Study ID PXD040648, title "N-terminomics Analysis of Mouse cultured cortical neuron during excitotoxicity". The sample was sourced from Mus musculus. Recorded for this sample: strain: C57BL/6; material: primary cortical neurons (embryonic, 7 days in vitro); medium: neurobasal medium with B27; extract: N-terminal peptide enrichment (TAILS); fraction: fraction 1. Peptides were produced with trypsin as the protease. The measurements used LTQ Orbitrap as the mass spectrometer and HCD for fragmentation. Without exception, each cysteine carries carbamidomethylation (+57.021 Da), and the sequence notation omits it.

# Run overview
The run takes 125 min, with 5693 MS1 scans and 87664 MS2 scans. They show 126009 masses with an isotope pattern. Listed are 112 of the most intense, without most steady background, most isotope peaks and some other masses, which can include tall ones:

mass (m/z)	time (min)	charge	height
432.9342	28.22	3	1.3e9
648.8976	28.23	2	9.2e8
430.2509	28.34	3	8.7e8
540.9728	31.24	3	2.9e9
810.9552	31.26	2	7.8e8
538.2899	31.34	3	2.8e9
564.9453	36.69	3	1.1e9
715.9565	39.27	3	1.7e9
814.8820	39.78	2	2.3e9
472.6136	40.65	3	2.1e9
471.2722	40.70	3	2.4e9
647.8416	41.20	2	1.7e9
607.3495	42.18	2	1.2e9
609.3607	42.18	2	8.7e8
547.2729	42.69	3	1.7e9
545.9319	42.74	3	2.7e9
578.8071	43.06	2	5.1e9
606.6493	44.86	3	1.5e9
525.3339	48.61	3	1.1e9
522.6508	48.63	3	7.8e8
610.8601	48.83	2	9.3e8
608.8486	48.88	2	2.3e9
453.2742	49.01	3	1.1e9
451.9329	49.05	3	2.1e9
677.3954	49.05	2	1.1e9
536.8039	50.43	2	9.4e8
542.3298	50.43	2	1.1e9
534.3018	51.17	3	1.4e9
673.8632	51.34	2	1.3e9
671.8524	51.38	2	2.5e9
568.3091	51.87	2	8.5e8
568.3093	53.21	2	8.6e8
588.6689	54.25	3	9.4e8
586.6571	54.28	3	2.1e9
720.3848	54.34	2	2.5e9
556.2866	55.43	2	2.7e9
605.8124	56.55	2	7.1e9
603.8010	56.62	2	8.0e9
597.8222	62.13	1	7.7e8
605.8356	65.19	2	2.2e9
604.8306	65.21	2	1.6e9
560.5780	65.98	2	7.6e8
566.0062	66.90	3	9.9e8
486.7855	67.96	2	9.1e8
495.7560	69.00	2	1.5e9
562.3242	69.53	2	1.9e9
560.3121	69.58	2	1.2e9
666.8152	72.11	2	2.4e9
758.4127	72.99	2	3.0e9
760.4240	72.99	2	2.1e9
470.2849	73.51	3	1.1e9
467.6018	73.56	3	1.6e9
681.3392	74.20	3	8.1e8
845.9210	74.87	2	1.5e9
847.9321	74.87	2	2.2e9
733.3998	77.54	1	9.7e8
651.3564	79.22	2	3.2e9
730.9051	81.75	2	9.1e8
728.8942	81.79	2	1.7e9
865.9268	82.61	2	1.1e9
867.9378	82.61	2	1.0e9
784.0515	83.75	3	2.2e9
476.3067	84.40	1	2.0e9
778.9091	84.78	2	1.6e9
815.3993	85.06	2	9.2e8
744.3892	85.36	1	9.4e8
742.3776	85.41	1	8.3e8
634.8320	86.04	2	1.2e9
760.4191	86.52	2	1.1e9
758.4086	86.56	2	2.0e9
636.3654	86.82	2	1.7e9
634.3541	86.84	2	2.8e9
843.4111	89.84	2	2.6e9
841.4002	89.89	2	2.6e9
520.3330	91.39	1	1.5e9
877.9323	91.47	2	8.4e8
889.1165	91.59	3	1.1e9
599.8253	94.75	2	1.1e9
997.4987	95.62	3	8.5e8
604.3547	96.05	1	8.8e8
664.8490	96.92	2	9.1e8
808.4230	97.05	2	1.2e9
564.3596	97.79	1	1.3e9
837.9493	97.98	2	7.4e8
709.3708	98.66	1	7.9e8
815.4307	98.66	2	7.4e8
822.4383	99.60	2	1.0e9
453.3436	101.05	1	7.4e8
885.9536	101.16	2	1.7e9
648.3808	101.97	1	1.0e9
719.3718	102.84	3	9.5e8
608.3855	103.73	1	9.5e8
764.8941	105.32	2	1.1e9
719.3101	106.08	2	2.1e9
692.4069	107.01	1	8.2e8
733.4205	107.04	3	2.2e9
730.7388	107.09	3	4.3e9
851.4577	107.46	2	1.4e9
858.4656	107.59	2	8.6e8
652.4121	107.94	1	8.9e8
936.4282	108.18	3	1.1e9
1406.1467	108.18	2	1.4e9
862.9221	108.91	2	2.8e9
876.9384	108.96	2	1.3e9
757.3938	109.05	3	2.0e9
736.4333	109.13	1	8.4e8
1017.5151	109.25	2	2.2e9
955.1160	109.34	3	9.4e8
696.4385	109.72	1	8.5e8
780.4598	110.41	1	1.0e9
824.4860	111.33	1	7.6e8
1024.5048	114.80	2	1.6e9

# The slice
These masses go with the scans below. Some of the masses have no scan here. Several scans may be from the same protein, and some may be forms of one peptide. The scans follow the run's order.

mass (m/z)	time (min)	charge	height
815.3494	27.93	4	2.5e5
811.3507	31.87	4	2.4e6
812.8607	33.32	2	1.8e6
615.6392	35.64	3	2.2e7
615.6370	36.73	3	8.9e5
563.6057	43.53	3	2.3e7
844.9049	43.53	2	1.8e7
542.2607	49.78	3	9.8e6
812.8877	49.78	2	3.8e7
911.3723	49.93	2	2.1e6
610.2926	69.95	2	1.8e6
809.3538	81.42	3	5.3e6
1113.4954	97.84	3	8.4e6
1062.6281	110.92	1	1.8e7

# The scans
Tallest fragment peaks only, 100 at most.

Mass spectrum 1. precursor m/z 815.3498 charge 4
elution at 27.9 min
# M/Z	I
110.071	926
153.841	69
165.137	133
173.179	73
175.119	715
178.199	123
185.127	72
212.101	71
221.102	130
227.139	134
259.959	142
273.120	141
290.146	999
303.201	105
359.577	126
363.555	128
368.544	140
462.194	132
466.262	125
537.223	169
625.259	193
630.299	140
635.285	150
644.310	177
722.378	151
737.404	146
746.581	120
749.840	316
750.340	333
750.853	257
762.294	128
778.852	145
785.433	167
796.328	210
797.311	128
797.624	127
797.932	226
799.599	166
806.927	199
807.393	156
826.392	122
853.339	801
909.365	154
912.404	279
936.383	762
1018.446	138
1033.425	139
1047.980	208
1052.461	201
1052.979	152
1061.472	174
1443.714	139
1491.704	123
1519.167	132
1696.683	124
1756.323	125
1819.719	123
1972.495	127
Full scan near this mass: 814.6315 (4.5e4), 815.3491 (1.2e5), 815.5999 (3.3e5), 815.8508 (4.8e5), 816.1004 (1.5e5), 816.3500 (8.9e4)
Fragment assignments: 175.12 = y1 +R, 290.15 = y2 +D, 462.19 = y4 +GD, 625.26 = y5 +Y, 796.33 = y7 +GN, 853.34 = y8 +G, 1033.43 = b8, 749.84 = b12^2+, 912.40 = b17^2+, 1061.47 = b21^2+, 273.12 = y2-17, 936.38 = y9-64, 635.29 = b10-17^2+, 1052.46 = b21-18^2+, 1052.98 = b21-17^2+, 212.10 = internal-GPG, 110.07 = imm(H), 750.34 = b12^2+ iso1
Peptide call: NECNQCK(+28.03)APK(+28.03)PDGPGGGPGGSHM(+15.99)GGNYGDDR
Assignment confidence: 35%

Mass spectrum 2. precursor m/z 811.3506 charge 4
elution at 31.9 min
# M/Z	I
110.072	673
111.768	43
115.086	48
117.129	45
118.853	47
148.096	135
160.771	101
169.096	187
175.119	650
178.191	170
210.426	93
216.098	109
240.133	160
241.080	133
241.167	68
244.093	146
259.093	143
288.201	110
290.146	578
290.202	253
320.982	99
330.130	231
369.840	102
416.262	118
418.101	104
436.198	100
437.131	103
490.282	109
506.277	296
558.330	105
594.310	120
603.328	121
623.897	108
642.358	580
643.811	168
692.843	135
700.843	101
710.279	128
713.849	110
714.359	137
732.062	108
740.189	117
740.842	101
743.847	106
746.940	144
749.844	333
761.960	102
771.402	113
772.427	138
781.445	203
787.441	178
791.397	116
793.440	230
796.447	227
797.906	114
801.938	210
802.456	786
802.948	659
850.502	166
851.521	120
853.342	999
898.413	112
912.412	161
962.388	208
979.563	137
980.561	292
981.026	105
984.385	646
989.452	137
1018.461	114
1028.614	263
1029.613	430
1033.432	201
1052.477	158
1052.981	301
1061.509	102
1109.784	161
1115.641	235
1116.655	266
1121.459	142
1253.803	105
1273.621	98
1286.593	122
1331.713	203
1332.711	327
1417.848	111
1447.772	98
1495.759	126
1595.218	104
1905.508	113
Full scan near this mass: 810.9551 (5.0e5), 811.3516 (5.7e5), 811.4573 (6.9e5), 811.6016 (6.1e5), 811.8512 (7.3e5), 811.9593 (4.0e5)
Fragment assignments: 175.12 = y1 +R, 290.15 = y2 +D, 853.34 = y8, 984.39 = y9 +M, 1121.46 = y10 +H, 710.28 = y14^2+, 244.09 = b2 +NE, 962.39 = b7, 1033.43 = b8 +A, 1286.59 = b10 +PK(+28.03), 643.81 = b10^2+, 749.84 = b12^2+ +PD, 912.41 = b17^2+, 989.45 = b19^2+ +PG, 740.84 = b12-18^2+, 1052.48 = b21-18^2+, 216.10 = a2, 110.07 = imm(H), 1052.98 = b21-18^2+ iso1
Peptide call: NECNQCK(+28.03)APK(+28.03)PDGPGGGPGGSHMGGNYGDDR
Assignment confidence: 35%

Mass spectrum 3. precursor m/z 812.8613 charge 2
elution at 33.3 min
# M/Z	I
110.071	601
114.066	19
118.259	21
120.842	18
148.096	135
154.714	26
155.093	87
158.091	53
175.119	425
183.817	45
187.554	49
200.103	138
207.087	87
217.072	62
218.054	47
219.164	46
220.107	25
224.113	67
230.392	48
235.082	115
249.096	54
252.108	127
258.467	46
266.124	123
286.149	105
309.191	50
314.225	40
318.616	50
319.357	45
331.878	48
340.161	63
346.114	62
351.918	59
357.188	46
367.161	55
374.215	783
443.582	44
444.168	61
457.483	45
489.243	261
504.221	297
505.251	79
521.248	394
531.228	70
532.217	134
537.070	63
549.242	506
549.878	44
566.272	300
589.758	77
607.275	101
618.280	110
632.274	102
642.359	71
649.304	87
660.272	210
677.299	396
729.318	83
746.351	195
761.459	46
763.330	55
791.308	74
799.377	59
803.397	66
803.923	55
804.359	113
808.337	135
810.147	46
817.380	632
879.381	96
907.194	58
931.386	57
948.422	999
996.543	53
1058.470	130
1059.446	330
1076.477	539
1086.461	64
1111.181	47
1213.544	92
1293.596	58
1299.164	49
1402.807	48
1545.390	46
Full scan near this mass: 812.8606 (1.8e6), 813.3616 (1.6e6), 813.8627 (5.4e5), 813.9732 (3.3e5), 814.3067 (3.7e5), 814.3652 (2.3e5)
Fragment assignments: 175.12 = y1 +R, 374.22 = y3 +AQ, 489.24 = y4 +D, 618.28 = y5 +E, 746.35 = y6 +Q, 817.38 = y7 +A, 948.42 = y8 +M, 1076.48 = y9 +Q, 1213.54 = y10 +H, 607.28 = y10^2+, 549.24 = b5, 677.30 = b6 +Q, 808.34 = b7 +M, 879.38 = b8 +A, 504.22 = b9^2+ +Q, 158.09 = y1-17, 286.15 = y2-17, 357.19 = y3-17, 729.32 = y6-17, 799.38 = y7-18, 931.39 = y8-17, 1058.47 = y9-18, 1059.45 = y9-17, 531.23 = b5-18, 532.22 = b5-17, 660.27 = b6-17, 791.31 = b7-17, 521.25 = a5, 649.30 = a6, 804.36 = p-17^2+, 200.10 = internal-AQ, 224.11 = internal-NH-28, 252.11 = internal-NH, 266.12 = internal-HQ, 110.07 = imm(H)
Peptide call: (-17.03)-QSVNHQMAQEDAQR
Assignment confidence: 99%

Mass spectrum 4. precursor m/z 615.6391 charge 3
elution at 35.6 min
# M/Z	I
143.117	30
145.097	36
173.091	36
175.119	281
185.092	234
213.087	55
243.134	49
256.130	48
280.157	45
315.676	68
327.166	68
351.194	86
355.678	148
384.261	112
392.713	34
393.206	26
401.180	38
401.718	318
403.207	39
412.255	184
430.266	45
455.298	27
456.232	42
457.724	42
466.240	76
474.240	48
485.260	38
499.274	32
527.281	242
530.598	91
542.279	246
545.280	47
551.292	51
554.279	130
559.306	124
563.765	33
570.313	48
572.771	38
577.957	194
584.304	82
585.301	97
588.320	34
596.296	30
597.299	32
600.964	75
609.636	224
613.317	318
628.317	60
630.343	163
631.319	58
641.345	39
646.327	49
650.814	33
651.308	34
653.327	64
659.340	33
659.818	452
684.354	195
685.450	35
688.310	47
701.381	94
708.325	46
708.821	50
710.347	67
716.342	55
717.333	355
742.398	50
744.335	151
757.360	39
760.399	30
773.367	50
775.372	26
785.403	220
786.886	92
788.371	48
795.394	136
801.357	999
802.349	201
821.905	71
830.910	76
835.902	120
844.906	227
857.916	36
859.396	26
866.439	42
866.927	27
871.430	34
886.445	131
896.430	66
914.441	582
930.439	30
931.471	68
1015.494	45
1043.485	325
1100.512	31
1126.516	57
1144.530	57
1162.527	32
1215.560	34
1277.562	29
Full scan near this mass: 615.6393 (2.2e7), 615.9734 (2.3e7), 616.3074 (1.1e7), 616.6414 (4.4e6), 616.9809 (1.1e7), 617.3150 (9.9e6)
Fragment assignments: none made
Peptide call: no reliable match

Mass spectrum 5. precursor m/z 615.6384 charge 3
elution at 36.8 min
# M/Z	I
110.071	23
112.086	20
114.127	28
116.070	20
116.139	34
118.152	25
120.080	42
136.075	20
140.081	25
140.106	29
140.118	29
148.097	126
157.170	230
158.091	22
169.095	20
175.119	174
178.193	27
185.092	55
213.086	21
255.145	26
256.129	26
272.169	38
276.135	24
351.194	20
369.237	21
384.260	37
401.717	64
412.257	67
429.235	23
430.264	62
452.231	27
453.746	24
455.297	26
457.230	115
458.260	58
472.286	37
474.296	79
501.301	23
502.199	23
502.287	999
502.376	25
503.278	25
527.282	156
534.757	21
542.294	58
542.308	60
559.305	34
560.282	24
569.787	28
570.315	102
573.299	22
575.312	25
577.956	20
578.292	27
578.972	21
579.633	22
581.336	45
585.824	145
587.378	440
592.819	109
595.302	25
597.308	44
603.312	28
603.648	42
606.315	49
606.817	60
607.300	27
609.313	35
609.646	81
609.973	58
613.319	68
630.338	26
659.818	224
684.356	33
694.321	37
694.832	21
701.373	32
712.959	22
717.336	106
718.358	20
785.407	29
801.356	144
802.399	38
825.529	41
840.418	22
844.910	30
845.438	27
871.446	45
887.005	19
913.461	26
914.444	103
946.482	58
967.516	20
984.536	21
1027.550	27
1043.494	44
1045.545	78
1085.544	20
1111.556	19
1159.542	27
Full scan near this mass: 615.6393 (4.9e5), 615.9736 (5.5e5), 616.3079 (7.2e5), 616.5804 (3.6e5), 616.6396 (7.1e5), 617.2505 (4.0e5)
Fragment assignments: 175.12 = y1 +R, 502.29 = y4 +NGR, 559.31 = y5 +G, 630.34 = y6 +A, 701.37 = y7 +A, 351.19 = y7^2+, 401.72 = y8^2+ +T, 659.82 = y13^2+, 717.34 = y14^2+ +D, 412.26 = b4, 527.28 = b5 +D, 801.36 = b8 +GCG, 914.44 = b9 +L, 1043.49 = b10 +E, 158.09 = y1-17, 613.32 = y6-17, 684.36 = y7-17, 785.41 = y8-17, 913.46 = y9-18, 457.23 = y9-18^2+, 542.29 = y11-18^2+, 255.15 = b5-18^2+, 384.26 = a4, 609.65 = p-18^3+, 609.97 = p-17^3+, 112.09 = imm(R-17)
Peptide call: AAAK(+70.04)DGCGLETAAGNGRR
Assignment confidence: 25%

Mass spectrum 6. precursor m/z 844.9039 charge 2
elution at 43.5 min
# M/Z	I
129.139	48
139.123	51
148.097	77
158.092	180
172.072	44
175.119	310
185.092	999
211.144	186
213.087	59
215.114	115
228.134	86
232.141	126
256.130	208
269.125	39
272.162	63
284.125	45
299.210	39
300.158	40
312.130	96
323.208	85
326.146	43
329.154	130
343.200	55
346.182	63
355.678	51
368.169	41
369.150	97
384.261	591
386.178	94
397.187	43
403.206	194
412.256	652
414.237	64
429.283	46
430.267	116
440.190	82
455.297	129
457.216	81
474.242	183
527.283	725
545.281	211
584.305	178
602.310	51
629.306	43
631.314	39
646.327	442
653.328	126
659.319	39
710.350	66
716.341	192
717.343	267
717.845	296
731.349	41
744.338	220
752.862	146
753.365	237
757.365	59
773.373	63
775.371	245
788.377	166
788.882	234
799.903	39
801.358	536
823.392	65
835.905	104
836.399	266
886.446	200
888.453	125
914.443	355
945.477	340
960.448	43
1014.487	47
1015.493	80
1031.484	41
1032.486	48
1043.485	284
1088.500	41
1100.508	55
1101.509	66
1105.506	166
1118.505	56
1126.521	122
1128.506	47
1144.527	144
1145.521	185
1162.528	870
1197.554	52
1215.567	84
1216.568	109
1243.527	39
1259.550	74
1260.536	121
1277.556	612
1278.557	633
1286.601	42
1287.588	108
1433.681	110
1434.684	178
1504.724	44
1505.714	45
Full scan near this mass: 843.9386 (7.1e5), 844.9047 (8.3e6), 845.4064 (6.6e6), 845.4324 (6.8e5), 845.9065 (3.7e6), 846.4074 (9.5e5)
Fragment assignments: none made
Peptide call: not identified

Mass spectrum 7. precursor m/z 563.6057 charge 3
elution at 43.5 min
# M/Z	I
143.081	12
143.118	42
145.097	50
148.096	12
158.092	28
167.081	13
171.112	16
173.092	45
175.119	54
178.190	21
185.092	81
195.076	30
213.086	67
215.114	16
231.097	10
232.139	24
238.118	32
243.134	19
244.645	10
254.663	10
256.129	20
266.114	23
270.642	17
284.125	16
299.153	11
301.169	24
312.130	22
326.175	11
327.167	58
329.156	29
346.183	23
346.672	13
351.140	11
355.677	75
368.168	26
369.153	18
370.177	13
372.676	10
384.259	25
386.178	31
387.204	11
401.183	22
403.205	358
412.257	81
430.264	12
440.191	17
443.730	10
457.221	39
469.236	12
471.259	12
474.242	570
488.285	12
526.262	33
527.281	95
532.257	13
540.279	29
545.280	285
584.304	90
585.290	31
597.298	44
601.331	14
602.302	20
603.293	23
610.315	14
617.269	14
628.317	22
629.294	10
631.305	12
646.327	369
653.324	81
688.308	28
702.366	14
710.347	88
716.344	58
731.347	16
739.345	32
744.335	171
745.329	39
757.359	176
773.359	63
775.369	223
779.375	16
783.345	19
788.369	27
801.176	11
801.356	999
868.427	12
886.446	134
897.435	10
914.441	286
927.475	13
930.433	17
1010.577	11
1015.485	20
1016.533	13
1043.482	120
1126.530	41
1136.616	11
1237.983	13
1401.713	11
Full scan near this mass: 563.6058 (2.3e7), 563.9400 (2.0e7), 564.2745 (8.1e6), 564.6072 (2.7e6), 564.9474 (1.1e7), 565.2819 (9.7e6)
Fragment assignments: 175.12 = y1 +R, 232.14 = y2 +G, 346.18 = y3 +N, 403.21 = y4 +G, 474.24 = y5 +A, 545.28 = y6 +A, 646.33 = y7 +T, 775.37 = y8 +E, 143.08 = b2 +AA, 412.26 = b4 +AK(+70.04), 527.28 = b5 +D, 584.30 = b6 +G, 744.34 = b7 +C, 801.36 = b8 +G, 401.18 = b8^2+, 914.44 = b9 +L, 1043.48 = b10 +E, 158.09 = y1-17, 215.11 = y2-17, 329.16 = y3-17, 386.18 = y4-17, 628.32 = y7-18, 629.29 = y7-17, 757.36 = y8-18, 783.35 = b8-18, 1126.53 = b11-18, 384.26 = a4, 716.34 = a7, 773.36 = a8, 886.45 = a9, 1015.49 = a10, 143.12 = internal-GL-28, 145.10 = internal-TA-28, 171.11 = internal-GL, 173.09 = internal-TA, 213.09 = internal-ET-18, 231.10 = internal-ET, 243.13 = internal-LE
Peptide call: AAAK(+70.04)DGCGLETAAGNGR
Assignment confidence: 40%

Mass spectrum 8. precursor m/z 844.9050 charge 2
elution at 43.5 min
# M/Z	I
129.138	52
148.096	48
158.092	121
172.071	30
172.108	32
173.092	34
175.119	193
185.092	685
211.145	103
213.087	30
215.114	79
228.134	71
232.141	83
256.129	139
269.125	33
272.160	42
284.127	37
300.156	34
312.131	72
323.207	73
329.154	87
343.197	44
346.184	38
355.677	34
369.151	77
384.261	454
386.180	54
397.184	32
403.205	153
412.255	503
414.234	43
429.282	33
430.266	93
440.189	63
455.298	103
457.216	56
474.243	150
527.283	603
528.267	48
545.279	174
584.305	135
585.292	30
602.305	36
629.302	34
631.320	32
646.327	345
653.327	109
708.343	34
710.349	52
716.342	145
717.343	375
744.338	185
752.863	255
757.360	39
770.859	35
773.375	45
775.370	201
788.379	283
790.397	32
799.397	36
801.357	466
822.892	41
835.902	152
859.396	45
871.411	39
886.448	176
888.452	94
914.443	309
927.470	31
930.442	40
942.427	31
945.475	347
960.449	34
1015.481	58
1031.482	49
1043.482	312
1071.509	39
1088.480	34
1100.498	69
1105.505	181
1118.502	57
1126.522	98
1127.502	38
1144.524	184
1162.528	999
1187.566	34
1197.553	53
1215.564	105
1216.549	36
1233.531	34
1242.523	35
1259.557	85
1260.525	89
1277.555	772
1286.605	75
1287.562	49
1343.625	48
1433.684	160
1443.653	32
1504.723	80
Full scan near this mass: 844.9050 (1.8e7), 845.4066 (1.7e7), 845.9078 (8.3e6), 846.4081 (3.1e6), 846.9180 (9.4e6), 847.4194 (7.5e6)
Fragment assignments: none made
Peptide call: none found

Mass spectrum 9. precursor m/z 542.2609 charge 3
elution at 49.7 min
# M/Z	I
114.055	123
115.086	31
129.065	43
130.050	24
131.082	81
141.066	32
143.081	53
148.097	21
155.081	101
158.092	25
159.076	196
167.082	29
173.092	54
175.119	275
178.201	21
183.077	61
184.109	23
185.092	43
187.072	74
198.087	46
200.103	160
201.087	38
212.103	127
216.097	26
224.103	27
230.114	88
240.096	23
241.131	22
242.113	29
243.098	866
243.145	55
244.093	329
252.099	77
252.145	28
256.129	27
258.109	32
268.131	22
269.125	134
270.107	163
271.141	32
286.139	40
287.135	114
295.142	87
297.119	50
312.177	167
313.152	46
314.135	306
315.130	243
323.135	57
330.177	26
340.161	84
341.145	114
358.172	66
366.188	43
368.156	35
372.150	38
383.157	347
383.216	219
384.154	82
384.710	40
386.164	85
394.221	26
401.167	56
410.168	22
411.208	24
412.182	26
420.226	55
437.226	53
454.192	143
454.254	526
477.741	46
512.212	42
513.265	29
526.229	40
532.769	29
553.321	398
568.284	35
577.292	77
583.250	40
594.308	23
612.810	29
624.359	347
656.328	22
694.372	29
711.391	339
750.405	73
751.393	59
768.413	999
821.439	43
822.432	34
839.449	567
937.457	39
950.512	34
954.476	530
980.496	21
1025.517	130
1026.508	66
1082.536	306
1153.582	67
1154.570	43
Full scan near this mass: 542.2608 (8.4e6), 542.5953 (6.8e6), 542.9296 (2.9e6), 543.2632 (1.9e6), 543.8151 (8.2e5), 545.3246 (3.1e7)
Fragment assignments: 175.12 = y1 +R, 312.18 = y2 +H, 383.22 = y3 +A, 454.25 = y4 +A, 553.32 = y5 +V, 624.36 = y6 +A, 711.39 = y7 +S, 768.41 = y8 +G, 384.71 = y8^2+, 839.45 = y9 +A, 420.23 = y9^2+, 954.48 = y10 +D, 477.74 = y10^2+, 1025.52 = y11 +A, 513.27 = y11^2+, 1082.54 = y12 +G, 1153.58 = y13 +A, 577.29 = y13^2+, 612.81 = y14^2+ +A, 656.33 = y15^2+ +S, 114.06 = b1 +(+42.01)-A, 243.10 = b2 +E, 314.14 = b3 +A, 401.17 = b4 +S, 158.09 = y1-17, 366.19 = y3-17, 437.23 = y4-17, 694.37 = y7-17, 750.41 = y8-18, 751.39 = y8-17, 821.44 = y9-18, 822.43 = y9-17, 937.46 = y10-17, 532.77 = y12-18^2+, 568.28 = y13-18^2+, 383.16 = b4-18, 454.19 = b5-18, 286.14 = a3, 115.09 = internal-AA-28, 129.07 = internal-AG, 131.08 = internal-AS-28, 141.07 = internal-AS-18, 143.08 = internal-AA, 159.08 = internal-AS, 173.09 = internal-EA-28, 183.08 = internal-EA-18, 187.07 = internal-AD, 198.09 = internal-AGS-18, 200.10 = internal-AAG, 201.09 = internal-EA, 212.10 = internal-ASA-18, 216.10 = internal-AGS, 230.11 = internal-ASA, 244.09 = internal-GAD, 258.11 = internal-ADA, 271.14 = internal-AAGA, 287.14 = internal-SAAG, 315.13 = internal-AGAD
Peptide call: (+42.01)-AEASAAGADAGSAVAAHR
Assignment confidence: 99%

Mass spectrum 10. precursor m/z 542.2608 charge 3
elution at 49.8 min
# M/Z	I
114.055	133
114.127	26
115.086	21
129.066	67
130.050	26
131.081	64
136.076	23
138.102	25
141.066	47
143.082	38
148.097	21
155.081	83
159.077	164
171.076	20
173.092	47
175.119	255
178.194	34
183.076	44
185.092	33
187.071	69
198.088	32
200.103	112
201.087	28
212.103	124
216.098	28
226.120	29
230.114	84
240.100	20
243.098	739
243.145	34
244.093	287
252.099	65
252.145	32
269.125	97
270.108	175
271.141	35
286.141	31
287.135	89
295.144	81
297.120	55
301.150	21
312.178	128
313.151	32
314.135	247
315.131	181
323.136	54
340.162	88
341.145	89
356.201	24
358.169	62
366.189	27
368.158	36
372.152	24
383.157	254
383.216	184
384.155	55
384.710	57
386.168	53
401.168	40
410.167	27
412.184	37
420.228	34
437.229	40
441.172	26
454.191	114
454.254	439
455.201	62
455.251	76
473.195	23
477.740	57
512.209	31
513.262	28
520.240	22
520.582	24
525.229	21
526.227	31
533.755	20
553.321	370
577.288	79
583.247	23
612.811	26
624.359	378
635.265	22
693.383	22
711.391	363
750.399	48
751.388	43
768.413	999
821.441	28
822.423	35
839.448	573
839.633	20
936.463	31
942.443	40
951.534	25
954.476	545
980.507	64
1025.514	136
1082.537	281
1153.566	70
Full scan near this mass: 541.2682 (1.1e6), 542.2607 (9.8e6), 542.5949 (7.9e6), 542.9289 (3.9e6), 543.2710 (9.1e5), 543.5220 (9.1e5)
Same precursor as scan 9 and at about the same time. Recurring here: scan 9's y10, y10^2+, y11, y11^2+, y12, y13, y13^2+ and y14^2+.
Fragment assignments: 175.12 = y1 +R, 312.18 = y2 +H, 383.22 = y3 +A, 454.25 = y4 +A, 553.32 = y5 +V, 624.36 = y6 +A, 711.39 = y7 +S, 356.20 = y7^2+, 768.41 = y8 +G, 384.71 = y8^2+, 839.45 = y9 +A, 420.23 = y9^2+, 954.48 = y10 +D, 477.74 = y10^2+, 1025.51 = y11 +A, 513.26 = y11^2+, 1082.54 = y12 +G, 1153.57 = y13 +A, 577.29 = y13^2+, 612.81 = y14^2+ +A, 114.06 = b1 +(+42.01)-A, 243.10 = b2 +E, 314.14 = b3 +A, 401.17 = b4 +S, 366.19 = y3-17, 437.23 = y4-17, 693.38 = y7-18, 750.40 = y8-18, 751.39 = y8-17, 821.44 = y9-18, 822.42 = y9-17, 936.46 = y10-18, 383.16 = b4-18, 454.19 = b5-18, 525.23 = b6-18, 286.14 = a3, 115.09 = internal-AA-28, 129.07 = internal-AG, 131.08 = internal-AS-28, 141.07 = internal-AS-18, 143.08 = internal-AA, 159.08 = internal-AS, 173.09 = internal-EA-28, 183.08 = internal-EA-18, 187.07 = internal-AD, 198.09 = internal-AGS-18, 200.10 = internal-AAG, 201.09 = internal-EA, 212.10 = internal-ASA-18, 216.10 = internal-AGS, 230.11 = internal-ASA, 244.09 = internal-GAD, 271.14 = internal-AAGA, 287.14 = internal-SAAG, 301.15 = internal-ASAA, 315.13 = internal-AGAD
Peptide call: (+42.01)-AEASAAGADAGSAVAAHR
Assignment confidence: 99%

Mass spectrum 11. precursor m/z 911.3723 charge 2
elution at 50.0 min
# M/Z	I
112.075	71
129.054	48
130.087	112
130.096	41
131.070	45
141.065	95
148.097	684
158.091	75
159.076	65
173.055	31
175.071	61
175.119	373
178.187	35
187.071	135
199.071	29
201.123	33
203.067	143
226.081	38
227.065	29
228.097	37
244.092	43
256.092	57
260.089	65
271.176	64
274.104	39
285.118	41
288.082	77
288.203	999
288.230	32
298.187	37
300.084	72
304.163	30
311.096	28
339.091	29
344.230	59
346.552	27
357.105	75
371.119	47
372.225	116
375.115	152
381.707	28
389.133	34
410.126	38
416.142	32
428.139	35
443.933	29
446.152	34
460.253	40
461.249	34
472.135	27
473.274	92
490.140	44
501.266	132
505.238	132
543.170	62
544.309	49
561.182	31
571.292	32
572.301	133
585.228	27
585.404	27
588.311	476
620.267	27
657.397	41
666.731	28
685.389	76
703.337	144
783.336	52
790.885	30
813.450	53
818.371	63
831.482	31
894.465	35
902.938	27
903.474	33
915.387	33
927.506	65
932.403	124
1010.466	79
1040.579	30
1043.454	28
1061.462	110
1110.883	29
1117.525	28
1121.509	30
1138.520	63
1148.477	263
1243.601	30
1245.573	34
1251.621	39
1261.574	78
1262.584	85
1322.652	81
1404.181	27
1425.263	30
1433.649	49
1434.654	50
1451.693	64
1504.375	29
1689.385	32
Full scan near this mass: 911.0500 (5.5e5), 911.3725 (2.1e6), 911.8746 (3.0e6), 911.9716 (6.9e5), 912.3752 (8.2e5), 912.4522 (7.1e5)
Fragment assignments: 175.12 = y1 +R, 288.20 = y2 +L, 460.25 = y4 +GD, 588.31 = y6 +GA, 703.34 = y7 +D, 818.37 = y8 +D, 932.40 = y9 +N, 1061.46 = y10 +E, 1148.48 = y11 +S, 1261.57 = y12 +L, 187.07 = b2 +AD, 274.10 = b3 +S, 389.13 = b4 +D, 446.15 = b5 +G, 561.18 = b6 +D, 158.09 = y1-17, 271.18 = y2-17, 571.29 = y6-17, 915.39 = y9-17, 1043.45 = y10-18, 256.09 = b3-18, 371.12 = b4-18, 428.14 = b5-18, 543.17 = b6-18, 159.08 = a2, 173.06 = internal-DG, 175.07 = internal-DS-28, 201.12 = internal-LS, 203.07 = internal-DS, 226.08 = internal-EN-18, 244.09 = internal-EN, 260.09 = internal-SDG, 288.08 = internal-DGD, 375.12 = internal-DSDG, 1262.58 = y12 iso1
Peptide call: ADSDGDLSENDDGAGDLR
Assignment confidence: 99%

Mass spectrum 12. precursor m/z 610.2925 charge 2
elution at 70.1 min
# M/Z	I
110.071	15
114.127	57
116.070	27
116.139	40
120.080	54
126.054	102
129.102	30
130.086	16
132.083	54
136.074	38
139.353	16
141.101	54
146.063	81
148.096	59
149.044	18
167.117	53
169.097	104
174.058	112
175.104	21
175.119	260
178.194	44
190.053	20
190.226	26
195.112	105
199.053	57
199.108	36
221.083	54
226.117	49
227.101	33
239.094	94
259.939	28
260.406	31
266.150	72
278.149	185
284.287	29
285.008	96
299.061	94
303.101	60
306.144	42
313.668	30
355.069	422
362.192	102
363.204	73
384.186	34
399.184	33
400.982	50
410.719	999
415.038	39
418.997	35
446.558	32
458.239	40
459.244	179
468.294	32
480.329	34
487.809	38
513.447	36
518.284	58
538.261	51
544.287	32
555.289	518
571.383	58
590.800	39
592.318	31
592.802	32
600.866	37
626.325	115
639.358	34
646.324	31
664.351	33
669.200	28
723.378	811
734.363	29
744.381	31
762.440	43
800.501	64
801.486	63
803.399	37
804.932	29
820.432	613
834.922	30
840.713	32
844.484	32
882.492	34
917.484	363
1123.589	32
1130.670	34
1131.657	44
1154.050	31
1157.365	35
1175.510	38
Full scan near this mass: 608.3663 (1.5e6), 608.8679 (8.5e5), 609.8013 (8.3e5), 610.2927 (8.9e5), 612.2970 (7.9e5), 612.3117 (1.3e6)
Fragment assignments: 175.12 = y1 +R, 458.24 = y4 +GPE, 555.29 = y5 +P, 278.15 = y5^2+, 626.33 = y6 +A, 313.67 = y6^2+, 723.38 = y7 +P, 362.19 = y7^2+, 820.43 = y8 +P, 410.72 = y8^2+, 917.48 = y9 +P, 459.24 = y9^2+, 174.06 = b1 +(+42.01)-M, 303.10 = b2 +E, 384.19 = y3-17, 538.26 = y5-17, 803.40 = y8-17, 146.06 = a1, 141.10 = internal-PA-28, 167.12 = internal-PP-28, 169.10 = internal-PA, 195.11 = internal-PP, 199.11 = internal-EP-28, 226.12 = internal-APG, 227.10 = internal-EP, 266.15 = internal-PPA, 363.20 = internal-PPPA
Peptide call: (+42.01)-MEPPPAPGPER
Assignment confidence: 99%

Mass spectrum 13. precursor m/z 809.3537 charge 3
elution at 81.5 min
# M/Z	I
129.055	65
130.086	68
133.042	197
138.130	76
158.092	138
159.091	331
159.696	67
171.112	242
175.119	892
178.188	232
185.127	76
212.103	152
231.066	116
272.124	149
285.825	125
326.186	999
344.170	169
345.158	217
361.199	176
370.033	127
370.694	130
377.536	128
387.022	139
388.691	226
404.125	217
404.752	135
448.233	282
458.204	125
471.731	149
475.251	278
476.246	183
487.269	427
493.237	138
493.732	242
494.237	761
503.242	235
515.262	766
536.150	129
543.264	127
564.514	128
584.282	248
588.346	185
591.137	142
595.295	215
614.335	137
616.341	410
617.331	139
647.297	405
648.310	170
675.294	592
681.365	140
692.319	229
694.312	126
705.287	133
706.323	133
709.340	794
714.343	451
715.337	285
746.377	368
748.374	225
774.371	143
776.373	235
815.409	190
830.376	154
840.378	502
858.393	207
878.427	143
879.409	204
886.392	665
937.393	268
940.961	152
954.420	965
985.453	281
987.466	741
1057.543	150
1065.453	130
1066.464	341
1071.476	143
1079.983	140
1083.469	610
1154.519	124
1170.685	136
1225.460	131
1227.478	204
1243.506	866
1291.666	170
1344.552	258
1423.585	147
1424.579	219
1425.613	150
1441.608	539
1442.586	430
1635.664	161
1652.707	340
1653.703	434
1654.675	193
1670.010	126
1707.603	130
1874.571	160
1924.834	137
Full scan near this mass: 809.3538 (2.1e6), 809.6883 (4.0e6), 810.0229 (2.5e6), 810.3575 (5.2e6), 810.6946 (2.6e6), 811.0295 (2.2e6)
Fragment assignments: 175.12 = y1 +R, 361.20 = y2 +W, 448.23 = y3 +S, 595.30 = y4 +F, 709.34 = y5 +N, 840.38 = y6 +M, 954.42 = y7 +N, 1083.47 = y8 +E, 1243.51 = y9 +C, 1344.55 = y10 +T, 1441.61 = y11 +P, 1652.71 = y13 +PN, 272.12 = b3 +(+28.03)-AGD, 458.20 = b4 +W, 614.34 = b5 +K(+28.03), 774.37 = b6 +C, 985.45 = b8 +PN, 493.24 = b8^2+, 158.09 = y1-17, 344.17 = y2-17, 692.32 = y5-17, 937.39 = y7-17, 1065.45 = y8-18, 1423.59 = y11-18, 1424.58 = y11-17, 1635.66 = y13-17, 404.13 = internal-CEN, 503.24 = internal-WK(+28.03)C, 515.26 = internal-GDWK(+28.03), 133.04 = imm(C(cam)), 159.09 = imm(W), 1653.70 = y13 iso1
Peptide call: (+28.03)-AGDWK(+28.03)CPNPTCENMNFSWR
Assignment confidence: 90%

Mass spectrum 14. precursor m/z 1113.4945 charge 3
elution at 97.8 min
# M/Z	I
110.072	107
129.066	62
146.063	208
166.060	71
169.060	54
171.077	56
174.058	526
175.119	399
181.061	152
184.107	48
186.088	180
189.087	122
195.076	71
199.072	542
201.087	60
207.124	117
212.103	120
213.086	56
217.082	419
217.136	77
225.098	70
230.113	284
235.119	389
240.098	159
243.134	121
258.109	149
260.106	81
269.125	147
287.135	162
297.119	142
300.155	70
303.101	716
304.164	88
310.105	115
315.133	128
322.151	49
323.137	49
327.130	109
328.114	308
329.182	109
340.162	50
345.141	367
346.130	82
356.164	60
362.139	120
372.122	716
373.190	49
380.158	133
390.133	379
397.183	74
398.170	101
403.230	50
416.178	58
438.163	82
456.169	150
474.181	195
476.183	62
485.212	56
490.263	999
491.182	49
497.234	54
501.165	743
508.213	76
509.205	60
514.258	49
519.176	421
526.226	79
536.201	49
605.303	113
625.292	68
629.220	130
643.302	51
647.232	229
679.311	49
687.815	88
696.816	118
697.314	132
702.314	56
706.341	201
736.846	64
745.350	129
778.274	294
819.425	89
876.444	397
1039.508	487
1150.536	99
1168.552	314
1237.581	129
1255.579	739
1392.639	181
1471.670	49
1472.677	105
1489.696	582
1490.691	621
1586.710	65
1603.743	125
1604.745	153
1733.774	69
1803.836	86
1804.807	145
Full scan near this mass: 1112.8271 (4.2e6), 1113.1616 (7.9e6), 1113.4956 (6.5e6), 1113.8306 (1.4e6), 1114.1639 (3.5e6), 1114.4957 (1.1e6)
Fragment assignments: 175.12 = y1 +R, 304.16 = y2 +E, 403.23 = y3 +V, 490.26 = y4 +S, 706.34 = y6 +TD, 819.43 = y7 +L, 876.44 = y8 +G, 1039.51 = y9 +Y, 1168.55 = y10 +E, 1255.58 = y11 +S, 1392.64 = y12 +H, 696.82 = y12^2+, 1489.70 = y13 +P, 745.35 = y13^2+, 1603.74 = y14 +N, 1803.84 = y16 +AE, 362.14 = b3 +ME(+14.02)S, 491.18 = b4 +E, 287.14 = y2-17, 1150.54 = y10-18, 1237.58 = y11-18, 687.82 = y12-18^2+, 1471.67 = y13-18, 1472.68 = y13-17, 736.85 = y13-17^2+, 1586.71 = y14-17, 297.12 = internal-AEN-18, 300.16 = internal-VAE, 315.13 = internal-AEN, 322.15 = internal-PHS, 327.13 = internal-SEQ-18, 329.18 = internal-TQV, 345.14 = internal-SEQ, 110.07 = imm(H), 697.31 = y12^2+ iso1, 1490.69 = y13 iso1, 1604.75 = y14 iso1
Peptide call: ME(+14.02)SEQM(+15.99)LE(+14.02)GQTQVAENPHSEYGLTDSVER
Assignment confidence: 45%
Could also be: ME(+14.02)SEQM(+15.99)LEGQTQVAE(+14.02)NPHSEYGLTDSVER 20%; MESE(+14.02)QM(+15.99)LE(+14.02)GQTQVAENPHSEYGLTDSVER 5%; ME(+14.02)SE(+14.02)QM(+15.99)LEGQTQVAENPHSEYGLTDSVER 5%
These differ only in where the modification sits.

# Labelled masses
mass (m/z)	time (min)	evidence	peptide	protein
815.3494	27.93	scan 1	NECNQCK(+28.03)APK(+28.03)PDGPGGGPGGSHM(+15.99)GGNYGDDR (only a guess)	Fus, if the peptide is right
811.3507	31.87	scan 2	NECNQCK(+28.03)APK(+28.03)PDGPGGGPGGSHMGGNYGDDR (only a guess)	Fus, if the peptide is right
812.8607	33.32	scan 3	(-17.03)-QSVNHQMAQEDAQR	Anxa7
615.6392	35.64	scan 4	unassigned	-
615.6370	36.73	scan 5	AAAK(+70.04)DGCGLETAAGNGRR (only a guess)	Vbp1, if the peptide is right
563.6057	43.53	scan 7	AAAK(+70.04)DGCGLETAAGNGR (only a guess)	Vbp1, if the peptide is right
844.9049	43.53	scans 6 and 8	unassigned	-
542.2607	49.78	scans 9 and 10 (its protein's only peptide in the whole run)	(+42.01)-AEASAAGADAGSAVAAHR	Rnf115 (rests on one peptide)
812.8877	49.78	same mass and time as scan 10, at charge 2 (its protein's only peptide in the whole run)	(+42.01)-AEASAAGADAGSAVAAHR	Rnf115 (rests on one peptide)
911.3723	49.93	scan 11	ADSDGDLSENDDGAGDLR	Akap8
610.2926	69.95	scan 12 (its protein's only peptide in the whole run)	(+42.01)-MEPPPAPGPER	Aup1 (rests on one peptide)
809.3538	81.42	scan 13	(+28.03)-AGDWK(+28.03)CPNPTCENMNFSWR	Fus
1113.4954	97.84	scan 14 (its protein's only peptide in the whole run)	ME(+14.02)SEQM(+15.99)LE(+14.02)GQTQVAENPHSEYGLTDSVER (only a guess)	Dpy30, if the peptide is right (rests on one peptide)
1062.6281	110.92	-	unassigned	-